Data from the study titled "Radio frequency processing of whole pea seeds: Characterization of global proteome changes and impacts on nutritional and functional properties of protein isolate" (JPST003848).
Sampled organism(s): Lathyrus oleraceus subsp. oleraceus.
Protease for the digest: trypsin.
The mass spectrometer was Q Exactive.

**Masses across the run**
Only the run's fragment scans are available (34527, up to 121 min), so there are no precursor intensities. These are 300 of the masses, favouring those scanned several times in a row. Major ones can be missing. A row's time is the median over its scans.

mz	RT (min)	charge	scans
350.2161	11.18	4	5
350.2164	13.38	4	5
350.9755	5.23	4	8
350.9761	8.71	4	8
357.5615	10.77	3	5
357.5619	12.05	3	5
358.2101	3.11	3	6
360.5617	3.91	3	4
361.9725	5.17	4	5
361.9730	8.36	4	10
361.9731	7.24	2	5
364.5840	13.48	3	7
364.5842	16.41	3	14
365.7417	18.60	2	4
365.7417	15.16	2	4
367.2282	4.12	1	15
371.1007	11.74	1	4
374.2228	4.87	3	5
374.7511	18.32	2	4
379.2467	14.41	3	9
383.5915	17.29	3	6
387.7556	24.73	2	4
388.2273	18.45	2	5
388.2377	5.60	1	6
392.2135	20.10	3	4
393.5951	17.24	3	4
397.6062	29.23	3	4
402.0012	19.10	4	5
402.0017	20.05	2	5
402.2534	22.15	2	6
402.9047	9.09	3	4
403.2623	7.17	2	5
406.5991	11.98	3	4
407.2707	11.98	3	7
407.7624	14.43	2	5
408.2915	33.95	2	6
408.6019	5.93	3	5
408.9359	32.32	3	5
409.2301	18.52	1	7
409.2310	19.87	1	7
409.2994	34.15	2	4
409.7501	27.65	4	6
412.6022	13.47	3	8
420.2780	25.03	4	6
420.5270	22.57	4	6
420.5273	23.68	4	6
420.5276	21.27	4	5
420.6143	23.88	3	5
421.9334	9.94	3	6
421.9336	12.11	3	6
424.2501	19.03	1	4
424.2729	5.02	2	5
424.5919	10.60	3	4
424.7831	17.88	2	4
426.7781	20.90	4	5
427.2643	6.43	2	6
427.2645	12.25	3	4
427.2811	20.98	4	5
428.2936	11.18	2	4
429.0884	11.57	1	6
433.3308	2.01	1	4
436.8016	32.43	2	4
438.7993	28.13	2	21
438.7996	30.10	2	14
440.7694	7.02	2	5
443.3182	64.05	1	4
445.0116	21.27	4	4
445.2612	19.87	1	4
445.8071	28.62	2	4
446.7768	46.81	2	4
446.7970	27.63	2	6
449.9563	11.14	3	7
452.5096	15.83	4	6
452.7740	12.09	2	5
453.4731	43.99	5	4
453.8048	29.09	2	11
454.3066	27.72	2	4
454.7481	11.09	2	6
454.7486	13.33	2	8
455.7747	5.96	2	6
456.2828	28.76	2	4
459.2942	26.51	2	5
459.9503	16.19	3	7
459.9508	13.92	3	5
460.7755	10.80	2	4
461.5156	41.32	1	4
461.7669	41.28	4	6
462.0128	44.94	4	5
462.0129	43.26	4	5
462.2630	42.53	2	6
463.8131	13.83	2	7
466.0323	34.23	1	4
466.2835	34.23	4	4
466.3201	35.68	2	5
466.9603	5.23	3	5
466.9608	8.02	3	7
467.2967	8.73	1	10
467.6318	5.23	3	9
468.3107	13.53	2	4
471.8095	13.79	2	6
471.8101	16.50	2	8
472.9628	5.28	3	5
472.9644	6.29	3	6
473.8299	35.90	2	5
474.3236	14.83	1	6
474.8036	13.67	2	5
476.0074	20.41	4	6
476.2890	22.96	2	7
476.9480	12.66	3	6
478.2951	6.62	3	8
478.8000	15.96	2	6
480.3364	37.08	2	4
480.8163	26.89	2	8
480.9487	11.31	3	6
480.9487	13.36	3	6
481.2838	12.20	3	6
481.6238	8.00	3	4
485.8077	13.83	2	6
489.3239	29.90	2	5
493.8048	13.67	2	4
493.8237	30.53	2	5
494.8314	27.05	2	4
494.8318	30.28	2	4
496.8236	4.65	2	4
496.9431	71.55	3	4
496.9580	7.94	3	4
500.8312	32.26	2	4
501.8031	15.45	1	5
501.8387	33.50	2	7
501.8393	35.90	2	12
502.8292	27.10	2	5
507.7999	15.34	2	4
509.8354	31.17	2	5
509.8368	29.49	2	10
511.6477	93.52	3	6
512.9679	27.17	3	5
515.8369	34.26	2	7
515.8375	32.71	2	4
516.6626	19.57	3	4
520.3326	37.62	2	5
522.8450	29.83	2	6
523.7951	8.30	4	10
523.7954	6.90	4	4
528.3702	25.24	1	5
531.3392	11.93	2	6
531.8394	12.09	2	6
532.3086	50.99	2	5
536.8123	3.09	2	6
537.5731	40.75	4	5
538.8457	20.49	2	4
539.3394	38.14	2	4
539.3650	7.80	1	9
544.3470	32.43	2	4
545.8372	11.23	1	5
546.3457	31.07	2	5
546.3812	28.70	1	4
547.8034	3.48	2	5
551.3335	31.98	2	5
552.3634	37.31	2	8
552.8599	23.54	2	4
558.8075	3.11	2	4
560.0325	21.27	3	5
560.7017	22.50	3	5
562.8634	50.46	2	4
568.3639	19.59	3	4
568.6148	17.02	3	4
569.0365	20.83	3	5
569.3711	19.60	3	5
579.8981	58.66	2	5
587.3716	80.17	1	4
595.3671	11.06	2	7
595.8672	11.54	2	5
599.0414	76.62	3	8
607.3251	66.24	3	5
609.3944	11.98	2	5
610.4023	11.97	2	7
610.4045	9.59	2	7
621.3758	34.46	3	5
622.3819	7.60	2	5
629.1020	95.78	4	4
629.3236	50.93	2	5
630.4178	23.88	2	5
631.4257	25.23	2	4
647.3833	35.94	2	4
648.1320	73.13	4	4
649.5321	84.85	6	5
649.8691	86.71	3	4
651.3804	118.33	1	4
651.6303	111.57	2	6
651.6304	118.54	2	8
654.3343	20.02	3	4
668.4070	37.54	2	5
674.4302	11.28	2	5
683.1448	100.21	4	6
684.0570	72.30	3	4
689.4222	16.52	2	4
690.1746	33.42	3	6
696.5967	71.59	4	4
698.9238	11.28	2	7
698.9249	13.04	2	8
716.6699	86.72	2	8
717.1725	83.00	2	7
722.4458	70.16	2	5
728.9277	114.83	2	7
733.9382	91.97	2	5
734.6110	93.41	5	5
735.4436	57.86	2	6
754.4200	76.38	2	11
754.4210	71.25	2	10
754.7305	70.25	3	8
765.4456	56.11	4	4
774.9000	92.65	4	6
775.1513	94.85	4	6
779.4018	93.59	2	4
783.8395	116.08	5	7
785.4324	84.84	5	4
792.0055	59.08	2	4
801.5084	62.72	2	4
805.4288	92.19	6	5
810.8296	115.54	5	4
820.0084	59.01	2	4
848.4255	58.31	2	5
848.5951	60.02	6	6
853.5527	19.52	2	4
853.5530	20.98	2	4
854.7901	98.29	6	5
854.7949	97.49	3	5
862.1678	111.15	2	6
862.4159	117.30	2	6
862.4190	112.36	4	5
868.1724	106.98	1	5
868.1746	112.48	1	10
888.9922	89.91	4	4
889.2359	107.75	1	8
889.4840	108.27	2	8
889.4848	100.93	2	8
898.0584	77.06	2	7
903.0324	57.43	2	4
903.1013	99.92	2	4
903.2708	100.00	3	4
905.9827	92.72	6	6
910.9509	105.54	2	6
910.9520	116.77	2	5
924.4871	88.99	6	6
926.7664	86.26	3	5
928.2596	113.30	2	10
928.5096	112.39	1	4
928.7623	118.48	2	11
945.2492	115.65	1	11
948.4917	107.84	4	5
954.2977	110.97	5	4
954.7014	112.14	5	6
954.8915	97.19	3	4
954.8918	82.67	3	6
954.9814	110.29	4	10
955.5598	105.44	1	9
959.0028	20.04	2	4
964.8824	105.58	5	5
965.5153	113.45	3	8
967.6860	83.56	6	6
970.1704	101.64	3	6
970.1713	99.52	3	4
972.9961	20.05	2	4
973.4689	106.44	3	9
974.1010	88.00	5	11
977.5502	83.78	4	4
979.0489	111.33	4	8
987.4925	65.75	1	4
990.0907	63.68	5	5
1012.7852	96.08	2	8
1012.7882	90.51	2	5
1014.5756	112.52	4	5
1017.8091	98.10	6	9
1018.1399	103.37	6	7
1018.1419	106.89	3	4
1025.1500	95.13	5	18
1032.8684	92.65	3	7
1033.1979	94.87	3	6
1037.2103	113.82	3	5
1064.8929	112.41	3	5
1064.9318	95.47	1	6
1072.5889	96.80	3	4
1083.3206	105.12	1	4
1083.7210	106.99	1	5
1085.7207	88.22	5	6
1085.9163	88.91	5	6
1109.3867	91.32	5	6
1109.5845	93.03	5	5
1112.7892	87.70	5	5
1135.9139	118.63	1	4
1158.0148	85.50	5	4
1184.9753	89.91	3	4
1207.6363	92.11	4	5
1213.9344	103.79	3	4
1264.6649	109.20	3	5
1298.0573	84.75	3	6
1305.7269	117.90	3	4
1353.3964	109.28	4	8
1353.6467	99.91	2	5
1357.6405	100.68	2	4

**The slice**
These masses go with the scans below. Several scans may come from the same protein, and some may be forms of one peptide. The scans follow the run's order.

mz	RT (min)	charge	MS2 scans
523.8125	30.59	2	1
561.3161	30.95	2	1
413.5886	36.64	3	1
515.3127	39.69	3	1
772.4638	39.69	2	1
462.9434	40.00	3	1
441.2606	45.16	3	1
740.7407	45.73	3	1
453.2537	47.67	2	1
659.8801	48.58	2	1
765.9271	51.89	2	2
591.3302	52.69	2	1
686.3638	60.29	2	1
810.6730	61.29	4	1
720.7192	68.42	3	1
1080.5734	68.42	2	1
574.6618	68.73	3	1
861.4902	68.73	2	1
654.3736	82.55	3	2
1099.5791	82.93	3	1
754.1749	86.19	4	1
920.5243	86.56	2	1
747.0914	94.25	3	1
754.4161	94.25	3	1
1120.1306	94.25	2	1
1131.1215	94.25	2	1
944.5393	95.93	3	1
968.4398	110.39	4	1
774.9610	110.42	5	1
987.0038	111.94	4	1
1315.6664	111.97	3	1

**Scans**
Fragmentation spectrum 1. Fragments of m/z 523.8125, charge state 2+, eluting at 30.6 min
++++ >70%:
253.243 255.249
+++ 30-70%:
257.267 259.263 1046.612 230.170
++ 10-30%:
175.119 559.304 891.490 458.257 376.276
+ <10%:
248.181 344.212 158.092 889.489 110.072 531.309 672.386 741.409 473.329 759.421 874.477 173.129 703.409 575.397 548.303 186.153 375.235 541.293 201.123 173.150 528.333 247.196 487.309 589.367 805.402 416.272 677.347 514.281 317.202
Call: [TMT6plex]-NNTISLR
Reliability: confident
What each peak is: 158.092 is y1-17, 175.119 is y1, 230.170 is intact tag, 344.212 is b1, 375.235 is y3, 458.257 is b2, 531.309 is a3, 541.293 is b3-18, 559.304 is b3, 589.367 is y5, 672.386 is b4, 703.409 is y6, 741.409 is b5-18, 759.421 is b5, 1046.612 is parent

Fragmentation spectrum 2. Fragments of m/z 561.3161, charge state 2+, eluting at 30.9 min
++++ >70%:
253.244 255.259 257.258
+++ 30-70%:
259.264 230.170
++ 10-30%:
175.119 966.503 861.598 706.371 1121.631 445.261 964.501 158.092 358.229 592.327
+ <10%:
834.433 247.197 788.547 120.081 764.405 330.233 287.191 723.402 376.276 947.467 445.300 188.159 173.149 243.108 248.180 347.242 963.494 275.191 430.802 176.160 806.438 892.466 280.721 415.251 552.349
Call: [TMT6plex]-QSFNQLR
Reliability: confident
What each peak is: 120.081 is imm(F), 158.092 is y1-17, 175.119 is y1, 230.170 is intact tag, 330.233 is a1, 358.229 is b1, 445.261 is b2, 592.327 is b3, 706.371 is b4, 764.405 is y6, 806.438 is a5, 834.433 is b5, 1121.631 is parent

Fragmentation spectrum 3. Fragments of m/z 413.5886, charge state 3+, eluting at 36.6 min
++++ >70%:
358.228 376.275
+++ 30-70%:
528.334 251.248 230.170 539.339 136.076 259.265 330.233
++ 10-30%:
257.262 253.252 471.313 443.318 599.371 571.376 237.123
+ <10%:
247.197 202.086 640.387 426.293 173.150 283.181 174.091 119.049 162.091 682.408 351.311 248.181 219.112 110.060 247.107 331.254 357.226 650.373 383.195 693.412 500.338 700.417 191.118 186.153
Call: [TMT6plex]-QIGATYK[TMT6plex]
Reliability: confident
What each peak is: 136.076 is imm(Y), 230.170 is intact tag, 330.233 is a1, 358.228 is b1, 376.275 is y1, 443.318 is a2, 471.313 is b2, 500.338 is a3, 528.334 is b3, 539.339 is y2, 571.376 is a4, 599.371 is b4, 640.387 is y3, 682.408 is b5-18, 693.412 is y4-18, 700.417 is b5

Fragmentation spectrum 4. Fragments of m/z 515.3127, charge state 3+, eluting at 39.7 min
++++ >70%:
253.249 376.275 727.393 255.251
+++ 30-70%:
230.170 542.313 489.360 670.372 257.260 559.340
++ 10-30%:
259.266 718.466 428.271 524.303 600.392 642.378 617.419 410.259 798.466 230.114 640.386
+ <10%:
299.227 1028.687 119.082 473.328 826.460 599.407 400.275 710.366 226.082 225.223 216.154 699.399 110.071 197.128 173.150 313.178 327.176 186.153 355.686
Call: [TMT6plex]-PTNQGVTQLK[TMT6plex]
Reliability: confident
What each peak is: 230.114 is int. TQ, 230.170 is intact tag, 299.227 is a1, 376.275 is y1, 400.275 is a2, 410.259 is b2-18, 428.271 is b2, 489.360 is y2, 524.303 is b3-18, 542.313 is b3, 599.407 is y3-18, 600.392 is y3-17, 617.419 is y3, 642.378 is a4, 670.372 is b4, 699.399 is a5, 710.366 is b5-17, 718.466 is y4, 727.393 is b5, 798.466 is a6, 826.460 is b6

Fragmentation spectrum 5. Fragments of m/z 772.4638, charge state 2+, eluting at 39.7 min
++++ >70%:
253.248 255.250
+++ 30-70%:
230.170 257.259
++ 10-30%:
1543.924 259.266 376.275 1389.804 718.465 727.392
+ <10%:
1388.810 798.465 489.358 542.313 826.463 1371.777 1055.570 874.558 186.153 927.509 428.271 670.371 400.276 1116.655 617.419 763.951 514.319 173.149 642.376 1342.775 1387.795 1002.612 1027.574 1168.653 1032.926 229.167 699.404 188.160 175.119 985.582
Same neutral mass as scan 4, in a different charge state and at about the same time. Shared peaks include scan 4's b3, b4, b5, b6, y1, y2, y3 and y4.
Call: [TMT6plex]-PTNQGVTQLK[TMT6plex]
Reliability: confident
What each peak is: 230.170 is intact tag, 376.275 is y1, 400.276 is a2, 428.271 is b2, 489.358 is y2, 514.319 is a3, 542.313 is b3, 617.419 is y3, 642.376 is a4, 670.371 is b4, 718.465 is y4, 727.392 is b5, 763.951 is parent-17^2, 798.465 is a6, 826.463 is b6, 874.558 is y6, 927.509 is b7, 985.582 is y7-17, 1002.612 is y7, 1027.574 is a8, 1055.570 is b8, 1116.655 is y8, 1168.653 is b9, 1543.924 is parent

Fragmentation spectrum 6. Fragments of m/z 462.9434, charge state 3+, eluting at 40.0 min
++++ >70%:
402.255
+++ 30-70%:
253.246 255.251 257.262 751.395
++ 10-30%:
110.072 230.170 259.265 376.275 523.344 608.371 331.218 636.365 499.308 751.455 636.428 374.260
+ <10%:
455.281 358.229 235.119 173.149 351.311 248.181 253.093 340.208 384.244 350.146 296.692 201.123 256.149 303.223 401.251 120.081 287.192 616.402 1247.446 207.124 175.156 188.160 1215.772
Call: [TMT6plex]-TAPHDLFK[TMT6plex]
Reliability: confident
What each peak is: 110.072 is imm(H), 120.081 is imm(F), 207.124 is int. PH-28, 230.170 is intact tag, 235.119 is int. PH, 253.093 is int. HD, 303.223 is a1, 331.218 is b1, 350.146 is int. PHD, 374.260 is a2, 376.275 is y1, 384.244 is b2-18, 402.255 is b2, 499.308 is b3, 523.344 is y2, 608.371 is a4, 636.365 is b4, 636.428 is y3, 751.395 is b5, 751.455 is y4

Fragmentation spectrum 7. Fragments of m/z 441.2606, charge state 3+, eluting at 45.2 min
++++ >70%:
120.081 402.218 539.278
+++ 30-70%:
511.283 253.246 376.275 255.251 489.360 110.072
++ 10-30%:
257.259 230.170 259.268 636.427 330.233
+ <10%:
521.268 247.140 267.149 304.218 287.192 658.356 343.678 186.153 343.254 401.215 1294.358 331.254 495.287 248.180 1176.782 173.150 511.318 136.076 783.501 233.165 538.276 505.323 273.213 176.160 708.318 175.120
Call: [TMT6plex]-GDHFFIK[TMT6plex]
Reliability: confident
What each peak is: 110.072 is imm(H), 120.081 is imm(F), 230.170 is intact tag, 287.192 is b1, 343.678 is b4^2, 376.275 is y1, 402.218 is b2, 489.360 is y2, 511.283 is a3, 521.268 is b3-18, 539.278 is b3, 636.427 is y3, 783.501 is y4

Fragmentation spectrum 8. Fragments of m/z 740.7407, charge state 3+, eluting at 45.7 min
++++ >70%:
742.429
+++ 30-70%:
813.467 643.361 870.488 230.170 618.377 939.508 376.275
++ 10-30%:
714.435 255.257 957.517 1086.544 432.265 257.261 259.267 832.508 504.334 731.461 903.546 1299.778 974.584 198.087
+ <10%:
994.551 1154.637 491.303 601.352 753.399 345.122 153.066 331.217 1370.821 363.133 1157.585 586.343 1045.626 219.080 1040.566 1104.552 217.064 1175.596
Call: [TMT6plex]-TTPGGVAGSM[Oxidation]AAAATLNQK[TMT6plex]
Reliability: confident
What each peak is: 219.080 is int. M[Oxidation]A, 230.170 is intact tag, 331.217 is b1, 363.133 is int. AGSM[Oxidation], 376.275 is y1, 432.265 is b2, 504.334 is y2, 586.343 is b4, 601.352 is y3-17, 618.377 is y3, 643.361 is b5, 714.435 is y4-17, 731.461 is y4, 742.429 is b6, 813.467 is b7, 832.508 is y5, 870.488 is b8, 903.546 is y6, 939.508 is b9-18, 957.517 is b9, 974.584 is y7, 1045.626 is y8, 1086.544 is b10-18, 1104.552 is b10, 1157.585 is b11-18, 1175.596 is b11

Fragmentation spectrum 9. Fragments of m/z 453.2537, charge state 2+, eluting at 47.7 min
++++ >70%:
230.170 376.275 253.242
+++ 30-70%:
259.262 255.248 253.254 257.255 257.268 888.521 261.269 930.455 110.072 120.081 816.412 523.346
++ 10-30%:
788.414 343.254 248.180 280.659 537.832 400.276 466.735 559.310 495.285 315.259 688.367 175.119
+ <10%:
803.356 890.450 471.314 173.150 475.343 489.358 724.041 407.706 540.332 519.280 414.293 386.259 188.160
Call: no peptide assigned

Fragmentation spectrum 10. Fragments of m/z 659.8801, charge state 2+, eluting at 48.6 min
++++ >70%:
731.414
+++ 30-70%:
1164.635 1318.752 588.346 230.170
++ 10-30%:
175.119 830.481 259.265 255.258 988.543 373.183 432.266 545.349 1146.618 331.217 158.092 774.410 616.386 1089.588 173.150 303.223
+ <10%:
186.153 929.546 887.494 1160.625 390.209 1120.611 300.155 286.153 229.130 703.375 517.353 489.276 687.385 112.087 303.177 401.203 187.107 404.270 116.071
Call: [TMT6plex]-TTLADVVSGAR
Reliability: confident
What each peak is: 112.087 is imm(R-17), 158.092 is y1-17, 175.119 is y1, 187.107 is int. VS, 229.130 is y2-17, 230.170 is intact tag, 286.153 is y3-17, 300.155 is int. LAD, 303.177 is y3, 303.223 is a1, 331.217 is b1, 373.183 is y4-17, 390.209 is y4, 401.203 is int. TLAD, 404.270 is a2, 432.266 is b2, 489.276 is y5, 517.353 is a3, 545.349 is b3, 588.346 is y6, 616.386 is b4, 703.375 is y7, 731.414 is b5, 774.410 is y8, 830.481 is b6, 887.494 is y9, 929.546 is b7, 988.543 is y10, 1318.752 is parent

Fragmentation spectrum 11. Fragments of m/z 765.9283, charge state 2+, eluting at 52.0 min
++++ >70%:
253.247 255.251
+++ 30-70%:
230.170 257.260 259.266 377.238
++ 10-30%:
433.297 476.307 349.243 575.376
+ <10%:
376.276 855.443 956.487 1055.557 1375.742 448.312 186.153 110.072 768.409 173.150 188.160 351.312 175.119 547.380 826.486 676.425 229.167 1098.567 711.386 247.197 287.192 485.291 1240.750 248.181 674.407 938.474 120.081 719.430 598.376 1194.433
Call: [TMT6plex]-FVVTSGYDGK[TMT6plex]
Reliability: probable
What each peak is: 120.081 is imm(F), 230.170 is intact tag, 349.243 is a1, 376.276 is y1, 377.238 is b1, 433.297 is y2, 448.312 is a2, 476.307 is b2, 547.380 is a3, 575.376 is b3, 676.425 is b4, 711.386 is y4, 768.409 is y5, 855.443 is y6, 938.474 is y7-18, 956.487 is y7, 1055.557 is y8, 1098.567 is b8

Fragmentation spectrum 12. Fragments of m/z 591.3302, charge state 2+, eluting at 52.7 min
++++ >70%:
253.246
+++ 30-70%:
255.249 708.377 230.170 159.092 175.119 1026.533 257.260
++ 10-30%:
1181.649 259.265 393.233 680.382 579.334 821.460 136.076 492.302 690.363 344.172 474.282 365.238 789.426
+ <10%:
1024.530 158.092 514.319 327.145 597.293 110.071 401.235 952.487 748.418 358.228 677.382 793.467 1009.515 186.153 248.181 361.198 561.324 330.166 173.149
Call: [TMT6plex]-YVSELWR
Reliability: confident
What each peak is: 136.076 is imm(Y), 158.092 is y1-17, 159.092 is imm(W), 175.119 is y1, 230.170 is intact tag, 330.166 is int. SEL, 344.172 is y2-17, 361.198 is y2, 365.238 is a1, 393.233 is b1, 474.282 is y3, 492.302 is b2, 561.324 is b3-18, 579.334 is b3, 680.382 is a4, 690.363 is y5, 708.377 is b4, 789.426 is y6, 793.467 is a5, 821.460 is b5, 1181.649 is parent

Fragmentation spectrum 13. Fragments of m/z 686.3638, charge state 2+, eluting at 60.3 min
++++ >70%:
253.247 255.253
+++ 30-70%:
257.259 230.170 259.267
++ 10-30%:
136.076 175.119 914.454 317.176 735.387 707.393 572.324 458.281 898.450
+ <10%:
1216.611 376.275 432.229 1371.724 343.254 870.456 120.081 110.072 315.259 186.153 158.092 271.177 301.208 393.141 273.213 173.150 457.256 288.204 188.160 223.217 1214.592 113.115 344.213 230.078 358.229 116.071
Call: [TMT6plex]-IDNYYWLR
Reliability: probable
What each peak is: 136.076 is imm(Y), 158.092 is y1-17, 175.119 is y1, 230.170 is intact tag, 271.177 is y2-17, 288.204 is y2, 315.259 is a1, 343.254 is b1, 393.141 is int. DNY, 457.256 is y3-17, 458.281 is b2, 572.324 is b3, 707.393 is a4, 735.387 is b4, 870.456 is a5, 898.450 is b5, 914.454 is y6, 1371.724 is parent

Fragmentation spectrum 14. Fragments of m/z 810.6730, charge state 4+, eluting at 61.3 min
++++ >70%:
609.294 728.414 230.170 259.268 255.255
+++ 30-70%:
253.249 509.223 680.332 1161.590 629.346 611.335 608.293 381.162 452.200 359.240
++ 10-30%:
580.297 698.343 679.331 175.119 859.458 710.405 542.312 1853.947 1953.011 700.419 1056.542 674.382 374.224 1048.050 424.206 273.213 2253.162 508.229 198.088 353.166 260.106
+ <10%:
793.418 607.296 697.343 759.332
Call: [TMT6plex]-GSPASVMQSAAAVNTATGLVHRDDISDIAR
Reliability: probable
What each peak is: 175.119 is y1, 230.170 is intact tag, 359.240 is y3, 374.224 is b2, 542.312 is b4, 611.335 is b5-18, 629.346 is b5, 674.382 is y6, 700.419 is a6, 710.405 is b6-18, 728.414 is b6, 859.458 is b7, 1048.050 is y20^2, 1056.542 is b9-18, 1853.947 is y17, 1953.011 is y18, 2253.162 is y22

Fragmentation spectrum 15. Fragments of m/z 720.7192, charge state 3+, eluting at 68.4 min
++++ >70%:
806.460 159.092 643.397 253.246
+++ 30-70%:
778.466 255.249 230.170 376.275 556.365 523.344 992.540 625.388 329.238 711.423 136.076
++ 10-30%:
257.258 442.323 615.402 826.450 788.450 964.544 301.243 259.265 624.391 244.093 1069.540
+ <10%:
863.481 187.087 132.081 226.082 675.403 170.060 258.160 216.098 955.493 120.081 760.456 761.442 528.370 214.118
Call: [TMT6plex]-VLNSYWVNEDSTFK[TMT6plex]
Reliability: confident
What each peak is: 120.081 is imm(F), 136.076 is imm(Y), 159.092 is imm(W), 214.118 is int. VN, 216.098 is int. NE-28, 226.082 is int. NE-18, 230.170 is intact tag, 244.093 is int. NE, 301.243 is a1, 329.238 is b1, 376.275 is y1, 442.323 is b2, 523.344 is y2, 528.370 is a3, 556.365 is b3, 615.402 is a4, 624.391 is y3, 625.388 is b4-18, 643.397 is b4, 711.423 is y4, 778.466 is a5, 788.450 is b5-18, 806.460 is b5, 826.450 is y5, 955.493 is y6, 964.544 is a6, 992.540 is b6, 1069.540 is y7

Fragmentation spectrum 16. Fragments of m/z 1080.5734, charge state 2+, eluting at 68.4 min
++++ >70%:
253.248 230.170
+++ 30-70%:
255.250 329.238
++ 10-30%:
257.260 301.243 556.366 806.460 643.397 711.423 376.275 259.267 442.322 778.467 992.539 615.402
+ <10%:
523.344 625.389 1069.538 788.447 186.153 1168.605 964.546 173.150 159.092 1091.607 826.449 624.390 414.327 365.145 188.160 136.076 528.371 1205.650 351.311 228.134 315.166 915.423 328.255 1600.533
Same neutral mass as scan 15, at another charge and at about the same time. The peaks in common include that scan's b5, b6, y1, y2, y3, y4, y5 and y7.
Call: [TMT6plex]-VLNSYWVNEDSTFK[TMT6plex]
Reliability: confident
What each peak is: 136.076 is imm(Y), 159.092 is imm(W), 228.134 is int. LN, 230.170 is intact tag, 301.243 is a1, 315.166 is int. LNS, 329.238 is b1, 365.145 is int. NSY, 376.275 is y1, 414.327 is a2, 442.322 is b2, 523.344 is y2, 528.371 is a3, 556.366 is b3, 615.402 is a4, 624.390 is y3, 625.389 is b4-18, 643.397 is b4, 711.423 is y4, 778.467 is a5, 788.447 is b5-18, 806.460 is b5, 826.449 is y5, 964.546 is a6, 992.539 is b6, 1069.538 is y7, 1091.607 is b7, 1168.605 is y8, 1205.650 is b8

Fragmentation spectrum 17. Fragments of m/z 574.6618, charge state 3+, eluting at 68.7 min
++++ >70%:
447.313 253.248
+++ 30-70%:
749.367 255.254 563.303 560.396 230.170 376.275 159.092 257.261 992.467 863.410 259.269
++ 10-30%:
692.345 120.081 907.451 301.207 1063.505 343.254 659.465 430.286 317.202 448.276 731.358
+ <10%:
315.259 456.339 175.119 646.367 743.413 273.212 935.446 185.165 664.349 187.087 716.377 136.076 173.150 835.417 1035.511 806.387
Call: [TMT6plex]-AFDEGWGAVIAK[TMT6plex]
Reliability: confident
What each peak is: 120.081 is imm(F), 159.092 is imm(W), 230.170 is intact tag, 273.212 is a1, 301.207 is b1, 376.275 is y1, 430.286 is y2-17, 447.313 is y2, 448.276 is b2, 560.396 is y3, 563.303 is b3, 659.465 is y4, 664.349 is a4, 692.345 is b4, 731.358 is b5-18, 749.367 is b5, 907.451 is a6, 935.446 is b6, 992.467 is b7, 1035.511 is a8, 1063.505 is b8

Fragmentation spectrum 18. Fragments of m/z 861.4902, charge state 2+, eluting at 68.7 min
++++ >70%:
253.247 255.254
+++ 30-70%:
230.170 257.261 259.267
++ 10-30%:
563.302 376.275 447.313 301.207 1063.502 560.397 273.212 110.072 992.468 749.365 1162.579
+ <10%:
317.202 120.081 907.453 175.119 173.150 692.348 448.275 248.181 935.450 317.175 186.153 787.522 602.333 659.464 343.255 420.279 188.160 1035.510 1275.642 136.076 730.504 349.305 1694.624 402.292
Same neutral mass as scan 17, in a different charge state and at about the same time. The peaks in common include that scan's b5, b6, b7, b8, y1, y2, y3 and y4.
Call: [TMT6plex]-AFDEGWGAVIAK[TMT6plex]
Reliability: confident
What each peak is: 120.081 is imm(F), 230.170 is intact tag, 273.212 is a1, 301.207 is b1, 376.275 is y1, 420.279 is a2, 447.313 is y2, 448.275 is b2, 560.397 is y3, 563.302 is b3, 659.464 is y4, 692.348 is b4, 730.504 is y5, 749.365 is b5, 787.522 is y6, 907.453 is a6, 935.450 is b6, 992.468 is b7, 1035.510 is a8, 1063.502 is b8, 1162.579 is b9

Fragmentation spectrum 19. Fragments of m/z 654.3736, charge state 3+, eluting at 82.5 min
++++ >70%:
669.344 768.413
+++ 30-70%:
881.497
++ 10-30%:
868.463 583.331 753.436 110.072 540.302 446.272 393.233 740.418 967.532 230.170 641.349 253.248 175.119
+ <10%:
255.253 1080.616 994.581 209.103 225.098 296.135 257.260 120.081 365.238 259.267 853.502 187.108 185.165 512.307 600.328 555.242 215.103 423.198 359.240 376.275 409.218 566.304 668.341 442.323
Call: [TMT6plex]-YFEVILVDVAHSAIR
Reliability: confident
What each peak is: 110.072 is imm(H), 120.081 is imm(F), 175.119 is y1, 187.108 is int. VD-28, 209.103 is int. AH, 215.103 is int. VD, 225.098 is int. HS, 230.170 is intact tag, 296.135 is int. AHS, 359.240 is y3, 365.238 is a1, 393.233 is b1, 409.218 is int. HSAI, 423.198 is int. DVAH, 446.272 is y4, 512.307 is a2, 540.302 is b2, 566.304 is y5-17, 583.331 is y5, 641.349 is a3, 669.344 is b3, 740.418 is a4, 753.436 is y7, 768.413 is b4, 853.502 is a5, 868.463 is y8, 881.497 is b5, 967.532 is y9, 994.581 is b6, 1080.616 is y10

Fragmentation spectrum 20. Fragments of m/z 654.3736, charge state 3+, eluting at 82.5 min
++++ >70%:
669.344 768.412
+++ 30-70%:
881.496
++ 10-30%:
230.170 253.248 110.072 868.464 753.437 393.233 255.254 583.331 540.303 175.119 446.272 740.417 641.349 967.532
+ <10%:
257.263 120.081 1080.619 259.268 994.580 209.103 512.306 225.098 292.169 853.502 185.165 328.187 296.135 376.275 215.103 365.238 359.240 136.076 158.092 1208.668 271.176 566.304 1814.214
Same precursor as scan 19 and at about the same time. The peaks in common include that scan's y1, y3, y4, y5, y7, y8, y9 and y10.
Call: [TMT6plex]-YFEVILVDVAHSAIR
Reliability: confident
What each peak is: 110.072 is imm(H), 120.081 is imm(F), 136.076 is imm(Y), 158.092 is y1-17, 175.119 is y1, 209.103 is int. AH, 215.103 is int. VD, 225.098 is int. HS, 230.170 is intact tag, 271.176 is y2-17, 292.169 is y5^2, 296.135 is int. AHS, 328.187 is int. LVD, 359.240 is y3, 365.238 is a1, 393.233 is b1, 446.272 is y4, 512.306 is a2, 540.303 is b2, 566.304 is y5-17, 583.331 is y5, 641.349 is a3, 669.344 is b3, 740.417 is a4, 753.437 is y7, 768.412 is b4, 853.502 is a5, 868.464 is y8, 881.496 is b5, 967.532 is y9, 994.580 is b6, 1080.619 is y10, 1208.668 is b8

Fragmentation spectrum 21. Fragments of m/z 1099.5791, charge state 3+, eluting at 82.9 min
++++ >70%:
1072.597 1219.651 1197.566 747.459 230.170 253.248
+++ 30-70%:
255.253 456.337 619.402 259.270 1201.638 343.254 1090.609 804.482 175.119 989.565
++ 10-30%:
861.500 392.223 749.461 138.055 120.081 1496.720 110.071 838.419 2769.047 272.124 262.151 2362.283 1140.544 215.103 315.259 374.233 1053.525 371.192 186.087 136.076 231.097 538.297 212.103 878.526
Call: [TMT6plex]-ILYQGGQTEIVGVDVAQVGSSQWNYLSR
Reliability: confident
What each peak is: 136.076 is imm(Y), 175.119 is y1, 186.087 is int. QG, 215.103 is int. VD, 230.170 is intact tag, 231.097 is int. TE, 262.151 is y2, 272.124 is int. GVD, 315.259 is a1, 343.254 is b1, 371.192 is int. VGVD, 456.337 is b2, 538.297 is y4, 619.402 is b3, 747.459 is b4, 804.482 is b5, 838.419 is y6, 861.500 is b6, 989.565 is b7, 1072.597 is b8-18, 1090.609 is b8, 1140.544 is y9, 1197.566 is y10, 1201.638 is b9-18, 1219.651 is b9

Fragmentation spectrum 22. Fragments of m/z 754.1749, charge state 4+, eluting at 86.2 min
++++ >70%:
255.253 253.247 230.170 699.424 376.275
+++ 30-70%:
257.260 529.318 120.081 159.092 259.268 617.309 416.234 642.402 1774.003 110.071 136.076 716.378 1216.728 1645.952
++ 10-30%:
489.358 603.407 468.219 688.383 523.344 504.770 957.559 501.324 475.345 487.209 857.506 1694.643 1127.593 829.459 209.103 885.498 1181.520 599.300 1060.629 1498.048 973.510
Call: [TMT6plex]-GEIIGWQNIELISDRPLETMLK[TMT6plex]
Reliability: confident
What each peak is: 159.092 is imm(W), 230.170 is intact tag, 376.275 is y1, 416.234 is b2, 489.358 is y2, 501.324 is a3, 529.318 is b3, 642.402 is b4, 699.424 is b5, 857.506 is a6, 885.498 is b6, 1060.629 is y7, 1216.728 is y8, 1774.003 is y13

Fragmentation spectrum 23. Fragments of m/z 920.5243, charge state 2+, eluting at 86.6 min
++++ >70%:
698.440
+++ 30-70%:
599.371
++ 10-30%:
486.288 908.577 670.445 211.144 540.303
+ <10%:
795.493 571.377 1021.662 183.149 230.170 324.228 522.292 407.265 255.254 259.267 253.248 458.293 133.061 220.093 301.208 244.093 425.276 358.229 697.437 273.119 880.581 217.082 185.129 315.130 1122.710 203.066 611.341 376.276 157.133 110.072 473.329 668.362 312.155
Call: [TMT6plex]-AGQLVPLLTDAGAIASN
Reliability: confident
What each peak is: 133.061 is y1, 157.133 is int. AI-28, 183.149 is int. PL-28, 185.129 is int. AI, 203.066 is y2-17, 211.144 is int. PL, 217.082 is int. TD, 220.093 is y2, 230.170 is intact tag, 244.093 is int. DAG, 273.119 is y3-18, 301.208 is b1, 315.130 is int. DAGA, 324.228 is int. PLL, 358.229 is b2, 425.276 is int. PLLT, 458.293 is a3, 486.288 is b3, 540.303 is int. PLLTD, 571.377 is a4, 599.371 is b4, 611.341 is int. PLLTDA, 670.445 is a5, 698.440 is b5, 795.493 is b6, 880.581 is a7, 908.577 is b7, 1021.662 is b8, 1122.710 is b9

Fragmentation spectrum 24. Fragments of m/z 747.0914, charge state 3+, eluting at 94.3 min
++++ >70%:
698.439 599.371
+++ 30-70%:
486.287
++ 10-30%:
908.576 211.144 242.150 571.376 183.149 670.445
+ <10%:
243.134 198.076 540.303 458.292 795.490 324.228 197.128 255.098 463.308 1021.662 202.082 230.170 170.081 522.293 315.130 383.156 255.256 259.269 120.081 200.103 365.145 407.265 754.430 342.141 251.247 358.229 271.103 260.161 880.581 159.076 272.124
Against scan 23, the neutral mass is about 399.22 Da heavier. The peaks in common include scan 23's b2, b3, b4, b5, b6, b7 and b8.
Call: [TMT6plex]-AGQLVPLLTDAGAIASNSAQL
Reliability: probable
What each peak is: 159.076 is int. AS, 183.149 is int. PL-28, 197.128 is int. VP, 200.103 is int. AQ, 202.082 is int. SN, 211.144 is int. PL, 230.170 is intact tag, 242.150 is y2-18, 243.134 is y2-17, 260.161 is y2, 315.130 is int. DAGA, 324.228 is int. PLL, 358.229 is b2, 458.292 is a3, 486.287 is b3, 540.303 is int. PLLTD, 571.376 is a4, 599.371 is b4, 670.445 is a5, 698.439 is b5, 795.490 is b6, 880.581 is a7, 908.576 is b7, 1021.662 is b8

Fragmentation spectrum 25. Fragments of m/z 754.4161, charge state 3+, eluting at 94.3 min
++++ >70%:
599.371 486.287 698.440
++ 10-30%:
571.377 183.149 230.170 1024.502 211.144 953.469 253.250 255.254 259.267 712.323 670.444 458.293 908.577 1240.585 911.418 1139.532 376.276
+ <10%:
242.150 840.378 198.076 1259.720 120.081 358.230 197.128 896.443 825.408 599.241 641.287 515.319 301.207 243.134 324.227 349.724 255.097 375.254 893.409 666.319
Call: no confident match

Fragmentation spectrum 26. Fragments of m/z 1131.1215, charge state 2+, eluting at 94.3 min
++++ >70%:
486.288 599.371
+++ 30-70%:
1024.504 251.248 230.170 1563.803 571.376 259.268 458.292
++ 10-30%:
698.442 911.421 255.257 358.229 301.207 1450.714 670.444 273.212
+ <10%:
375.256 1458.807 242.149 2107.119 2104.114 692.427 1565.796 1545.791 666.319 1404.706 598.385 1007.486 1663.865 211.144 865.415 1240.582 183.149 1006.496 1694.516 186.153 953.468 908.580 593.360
Call: none found

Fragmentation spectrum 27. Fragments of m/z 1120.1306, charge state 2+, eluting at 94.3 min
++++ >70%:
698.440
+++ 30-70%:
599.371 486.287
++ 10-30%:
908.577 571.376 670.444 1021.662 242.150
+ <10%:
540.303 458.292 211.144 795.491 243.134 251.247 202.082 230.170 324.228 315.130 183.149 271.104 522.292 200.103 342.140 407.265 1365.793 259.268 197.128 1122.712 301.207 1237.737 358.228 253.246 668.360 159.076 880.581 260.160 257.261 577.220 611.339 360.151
The same neutral mass as scan 24, in a different charge state and at about the same time. Shared peaks include scan 24's b2, b3, b4, b5, b6, b7, b8 and y2.
Call: [TMT6plex]-AGQLVPLLTDAGAIASNSAQL
Reliability: confident
What each peak is: 159.076 is int. AS, 183.149 is int. PL-28, 197.128 is int. VP, 200.103 is int. AQ, 202.082 is int. SN, 211.144 is int. PL, 230.170 is intact tag, 242.150 is y2-18, 243.134 is y2-17, 260.160 is y2, 301.207 is b1, 315.130 is int. DAGA, 324.228 is int. PLL, 358.228 is b2, 360.151 is int. ASNS, 458.292 is a3, 486.287 is b3, 540.303 is int. PLLTD, 571.376 is a4, 599.371 is b4, 611.339 is int. PLLTDA, 670.444 is a5, 698.440 is b5, 795.491 is b6, 880.581 is a7, 908.577 is b7, 1021.662 is b8, 1122.712 is b9, 1237.737 is b10, 1365.793 is b12

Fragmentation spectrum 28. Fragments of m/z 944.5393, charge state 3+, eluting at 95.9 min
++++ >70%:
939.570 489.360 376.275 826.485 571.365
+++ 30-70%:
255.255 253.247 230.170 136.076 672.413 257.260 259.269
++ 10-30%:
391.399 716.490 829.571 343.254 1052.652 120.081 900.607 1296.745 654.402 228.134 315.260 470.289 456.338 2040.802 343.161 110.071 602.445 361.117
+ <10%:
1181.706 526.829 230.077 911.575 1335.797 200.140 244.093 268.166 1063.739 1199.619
Call: [TMT6plex]-IIDTPGLIEGGYINDMALNIIK[TMT6plex]
Reliability: confident
What each peak is: 136.076 is imm(Y), 200.140 is int. IN-28, 228.134 is int. IN, 230.077 is int. ND, 230.170 is intact tag, 244.093 is int. EGG, 268.166 is int. PGL, 315.260 is a1, 343.161 is int. IND, 343.254 is b1, 361.117 is int. NDM, 376.275 is y1, 456.338 is b2, 489.360 is y2, 571.365 is b3, 602.445 is y3, 654.402 is b4-18, 672.413 is b4, 716.490 is y4, 826.485 is b6, 829.571 is y5, 900.607 is y6, 911.575 is a7, 939.570 is b7, 1052.652 is b8, 1181.706 is b9

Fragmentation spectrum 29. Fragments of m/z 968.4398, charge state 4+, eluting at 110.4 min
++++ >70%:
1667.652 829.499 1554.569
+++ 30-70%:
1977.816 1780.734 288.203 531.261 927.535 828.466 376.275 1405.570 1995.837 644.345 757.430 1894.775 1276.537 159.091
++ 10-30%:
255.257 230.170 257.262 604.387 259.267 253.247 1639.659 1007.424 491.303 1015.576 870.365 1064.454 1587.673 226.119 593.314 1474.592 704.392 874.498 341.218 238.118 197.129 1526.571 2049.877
Call: [+229.1629]-TFDC[+45.9877]QHGPDEC[+45.9877]LLNTVEAC[+45.9877]AIDIWPQLDK[+229.1629]
Reliability: probable
What each peak is: 159.091 is imm(W), 226.119 is int. PQ, 230.170 is intact tag, 341.218 is int. LLN, 376.275 is y1, 491.303 is y2, 593.314 is b3, 604.387 is y3, 829.499 is y5, 870.365 is b5, 1007.424 is b6, 1015.576 is y6, 1064.454 is b7, 1276.537 is b9, 1405.570 is b10, 1526.571 is a11, 1554.569 is b11, 1639.659 is a12, 1667.652 is b12, 1780.734 is b13, 1894.775 is b14, 1977.816 is b15-18, 1995.837 is b15

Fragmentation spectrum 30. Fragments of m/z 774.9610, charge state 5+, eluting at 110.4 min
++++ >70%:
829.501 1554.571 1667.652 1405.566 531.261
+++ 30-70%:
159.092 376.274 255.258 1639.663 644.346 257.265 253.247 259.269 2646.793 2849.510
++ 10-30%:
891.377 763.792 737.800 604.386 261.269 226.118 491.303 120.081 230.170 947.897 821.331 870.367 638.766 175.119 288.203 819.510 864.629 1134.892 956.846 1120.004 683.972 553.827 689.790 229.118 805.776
The same neutral mass as scan 29, at another charge and at about the same time. The peaks in common include scan 29's b5, b10, b11, b12, y1, y2, y3 and y5.
Call: [+229.1629]-TFDC[+45.9877]QHGPDEC[+45.9877]LLNTVEAC[+45.9877]AIDIWPQLDK[+229.1629]
Reliability: probable
What each peak is: 120.081 is imm(F), 159.092 is imm(W), 226.118 is int. PQ, 229.118 is int. VE, 230.170 is intact tag, 376.274 is y1, 491.303 is y2, 604.386 is y3, 638.766 is b9^2, 829.501 is y5, 870.367 is b5, 947.897 is b14^2, 1405.566 is b10, 1554.571 is b11, 1639.663 is a12, 1667.652 is b12

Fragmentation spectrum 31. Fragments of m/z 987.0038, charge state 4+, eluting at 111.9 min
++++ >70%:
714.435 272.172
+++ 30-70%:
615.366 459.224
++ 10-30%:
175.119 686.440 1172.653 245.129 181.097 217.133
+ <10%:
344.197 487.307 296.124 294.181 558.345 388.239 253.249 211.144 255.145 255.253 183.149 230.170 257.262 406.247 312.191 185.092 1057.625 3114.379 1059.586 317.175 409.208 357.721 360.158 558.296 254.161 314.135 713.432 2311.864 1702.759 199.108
Call: [TMT6plex]-SAVAGVPFVDVVTTMLDPTIPLTTSEWEEWGDPR
Reliability: probable
What each peak is: 175.119 is y1, 181.097 is int. PT-18, 183.149 is int. IP-28, 199.108 is int. PT, 211.144 is int. IP, 217.133 is int. PF-28, 230.170 is intact tag, 245.129 is int. PF, 254.161 is y2-18, 255.145 is y2-17, 272.172 is y2, 294.181 is int. PTI-18, 296.124 is int. DPT-18, 312.191 is int. PTI, 314.135 is int. DPT, 344.197 is int. VPF, 360.158 is int. MLD, 388.239 is b2, 459.224 is int. PFVD, 487.307 is b3, 558.296 is int. PFVDV, 558.345 is b4, 615.366 is b5, 686.440 is a6, 714.435 is b6, 1057.625 is b9, 1172.653 is b10, 1702.759 is y14

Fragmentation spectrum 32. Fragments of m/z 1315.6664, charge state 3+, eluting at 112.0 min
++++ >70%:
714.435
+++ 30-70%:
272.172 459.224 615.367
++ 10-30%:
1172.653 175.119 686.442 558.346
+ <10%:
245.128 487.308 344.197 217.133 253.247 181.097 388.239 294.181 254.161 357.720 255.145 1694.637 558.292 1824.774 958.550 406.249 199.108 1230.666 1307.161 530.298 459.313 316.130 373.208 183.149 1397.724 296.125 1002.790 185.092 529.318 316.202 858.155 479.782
The same neutral mass as scan 31, in a different charge state and at about the same time. The peaks in common include scan 31's b2, b3, b4, b5, b6, b10, y1 and y2.
Call: [TMT6plex]-SAVAGVPFVDVVTTMLDPTIPLTTSEWEEWGDPR
Reliability: probable
What each peak is: 175.119 is y1, 181.097 is int. PT-18, 199.108 is int. PT, 217.133 is int. PF-28, 245.128 is int. PF, 254.161 is y2-18, 255.145 is y2-17, 272.172 is y2, 316.130 is int. EW, 344.197 is int. VPF, 388.239 is b2, 459.224 is int. PFVD, 459.313 is a3, 487.308 is b3, 558.292 is int. PFVDV, 558.346 is b4, 615.367 is b5, 686.442 is a6, 714.435 is b6, 958.550 is b8, 1172.653 is b10

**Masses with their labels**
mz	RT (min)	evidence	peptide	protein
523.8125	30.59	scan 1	[TMT6plex]-NNTISLR	Ribosomal protein L15 (A0A9D4WQ37)
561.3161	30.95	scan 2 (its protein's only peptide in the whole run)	[TMT6plex]-QSFNQLR	IAA-amino acid hydrolase ILR1-like 1 (A0A9D5ASI2) (rests on one peptide)
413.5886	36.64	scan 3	[TMT6plex]-QIGATYK[TMT6plex]	Glutaredoxin (A0A9D5AG68)
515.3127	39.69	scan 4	[TMT6plex]-PTNQGVTQLK[TMT6plex]	Ribosomal protein L15 (A0A9D4WQ37)
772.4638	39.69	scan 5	[TMT6plex]-PTNQGVTQLK[TMT6plex]	Ribosomal protein L15 (A0A9D4WQ37)
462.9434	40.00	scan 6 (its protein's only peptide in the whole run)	[TMT6plex]-TAPHDLFK[TMT6plex]	DnaJ protein ERDJ3B (A0A9D5AZZ0) (rests on one peptide)
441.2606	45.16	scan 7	[TMT6plex]-GDHFFIK[TMT6plex]	Prolyl endopeptidase (A0A9D5ABH3)
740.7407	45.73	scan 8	[TMT6plex]-TTPGGVAGSM[Oxidation]AAAATLNQK[TMT6plex]	a variant or close relative of SMP domain-containing protein (A0A9D4W6B4)
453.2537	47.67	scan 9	unlabelled	-
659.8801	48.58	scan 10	[TMT6plex]-TTLADVVSGAR	SMP domain-containing protein (A0A9D4W6B4)
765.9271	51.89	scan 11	[TMT6plex]-FVVTSGYDGK[TMT6plex]	Expansin-like A2 (A0A9D4ZY63)
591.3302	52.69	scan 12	[TMT6plex]-YVSELWR	Ribosomal protein L15 (A0A9D4WQ37)
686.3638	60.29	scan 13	[TMT6plex]-IDNYYWLR	Prolyl endopeptidase (A0A9D5ABH3)
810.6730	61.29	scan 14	[TMT6plex]-GSPASVMQSAAAVNTATGLVHRDDISDIAR	SMP domain-containing protein (A0A9D4W6B4)
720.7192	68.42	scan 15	[TMT6plex]-VLNSYWVNEDSTFK[TMT6plex]	Ribosomal protein L15 (A0A9D4WQ37)
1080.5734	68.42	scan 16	[TMT6plex]-VLNSYWVNEDSTFK[TMT6plex]	Ribosomal protein L15 (A0A9D4WQ37)
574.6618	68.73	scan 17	[TMT6plex]-AFDEGWGAVIAK[TMT6plex]	dihydropyrimidine dehydrogenase (NADP(+)) (A0A9D4YPW3)
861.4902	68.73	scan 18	[TMT6plex]-AFDEGWGAVIAK[TMT6plex]	dihydropyrimidine dehydrogenase (NADP(+)) (A0A9D4YPW3)
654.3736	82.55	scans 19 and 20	[TMT6plex]-YFEVILVDVAHSAIR	Ribosomal protein L15 (A0A9D4WQ37)
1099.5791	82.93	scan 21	[TMT6plex]-ILYQGGQTEIVGVDVAQVGSSQWNYLSR	Expansin-like A2 (A0A9D4ZY63)
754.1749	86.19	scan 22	[TMT6plex]-GEIIGWQNIELISDRPLETMLK[TMT6plex]	dihydropyrimidine dehydrogenase (NADP(+)) (A0A9D4YPW3)
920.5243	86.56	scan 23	[TMT6plex]-AGQLVPLLTDAGAIASN	Glutaredoxin (A0A9D5AG68)
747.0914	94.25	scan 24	[TMT6plex]-AGQLVPLLTDAGAIASNSAQL	Glutaredoxin (A0A9D5AG68)
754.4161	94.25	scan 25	unlabelled	-
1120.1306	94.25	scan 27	[TMT6plex]-AGQLVPLLTDAGAIASNSAQL	Glutaredoxin (A0A9D5AG68)
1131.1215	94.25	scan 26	unlabelled	-
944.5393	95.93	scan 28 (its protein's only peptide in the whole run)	[TMT6plex]-IIDTPGLIEGGYINDMALNIIK[TMT6plex]	TOC34 (rests on one peptide)
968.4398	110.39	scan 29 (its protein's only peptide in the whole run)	[+229.1629]-TFDC[+45.9877]QHGPDEC[+45.9877]LLNTVEAC[+45.9877]AIDIWPQLDK[+229.1629]	Gamma-interferon-inducible lysosomal thiol reductase (A0A9D4WSX6) (rests on one peptide)
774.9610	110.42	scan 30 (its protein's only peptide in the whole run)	[+229.1629]-TFDC[+45.9877]QHGPDEC[+45.9877]LLNTVEAC[+45.9877]AIDIWPQLDK[+229.1629]	Gamma-interferon-inducible lysosomal thiol reductase (A0A9D4WSX6) (rests on one peptide)
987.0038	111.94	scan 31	[TMT6plex]-SAVAGVPFVDVVTTMLDPTIPLTTSEWEEWGDPR	Prolyl endopeptidase (A0A9D5ABH3)
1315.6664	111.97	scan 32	[TMT6plex]-SAVAGVPFVDVVTTMLDPTIPLTTSEWEEWGDPR	Prolyl endopeptidase (A0A9D5ABH3)

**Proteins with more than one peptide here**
- Scans 1, 4, 5, 12, 15, 16, 19 and 20: 5 peptides of Ribosomal protein L15 (KIW84_053305, A0A9D4WQ37). These scans cover residues 33-39, 111-120, 142-170 and 222-228 of its 231 residues.
- Scans 3, 23, 24 and 27: 3 peptides of Glutaredoxin (KIW84_053388, A0A9D5AG68). These scans cover residues 53-59 and 107-127 of its 127 residues.
- Scans 7, 13, 31 and 32: 3 peptides of Prolyl endopeptidase (KIW84_066336, A0A9D5ABH3). These scans cover residues 79-86, 350-356 and 632-665 of its 775 residues.
- Scans 8, 10 and 14: 3 peptides of SMP domain-containing protein (KIW84_061670, A0A9D4W6B4) or of its close relatives.
- Scans 11 and 21: 2 peptides of Expansin-like A2 (KIW84_074091, A0A9D4ZY63). These scans cover residues 169-196 and 216-225 of its 265 residues.
- Scans 17, 18 and 22: 2 peptides of dihydropyrimidine dehydrogenase (NADP(+)) (KIW84_010769, A0A9D4YPW3). These scans cover residues 80-91 and 120-141 of its 425 residues.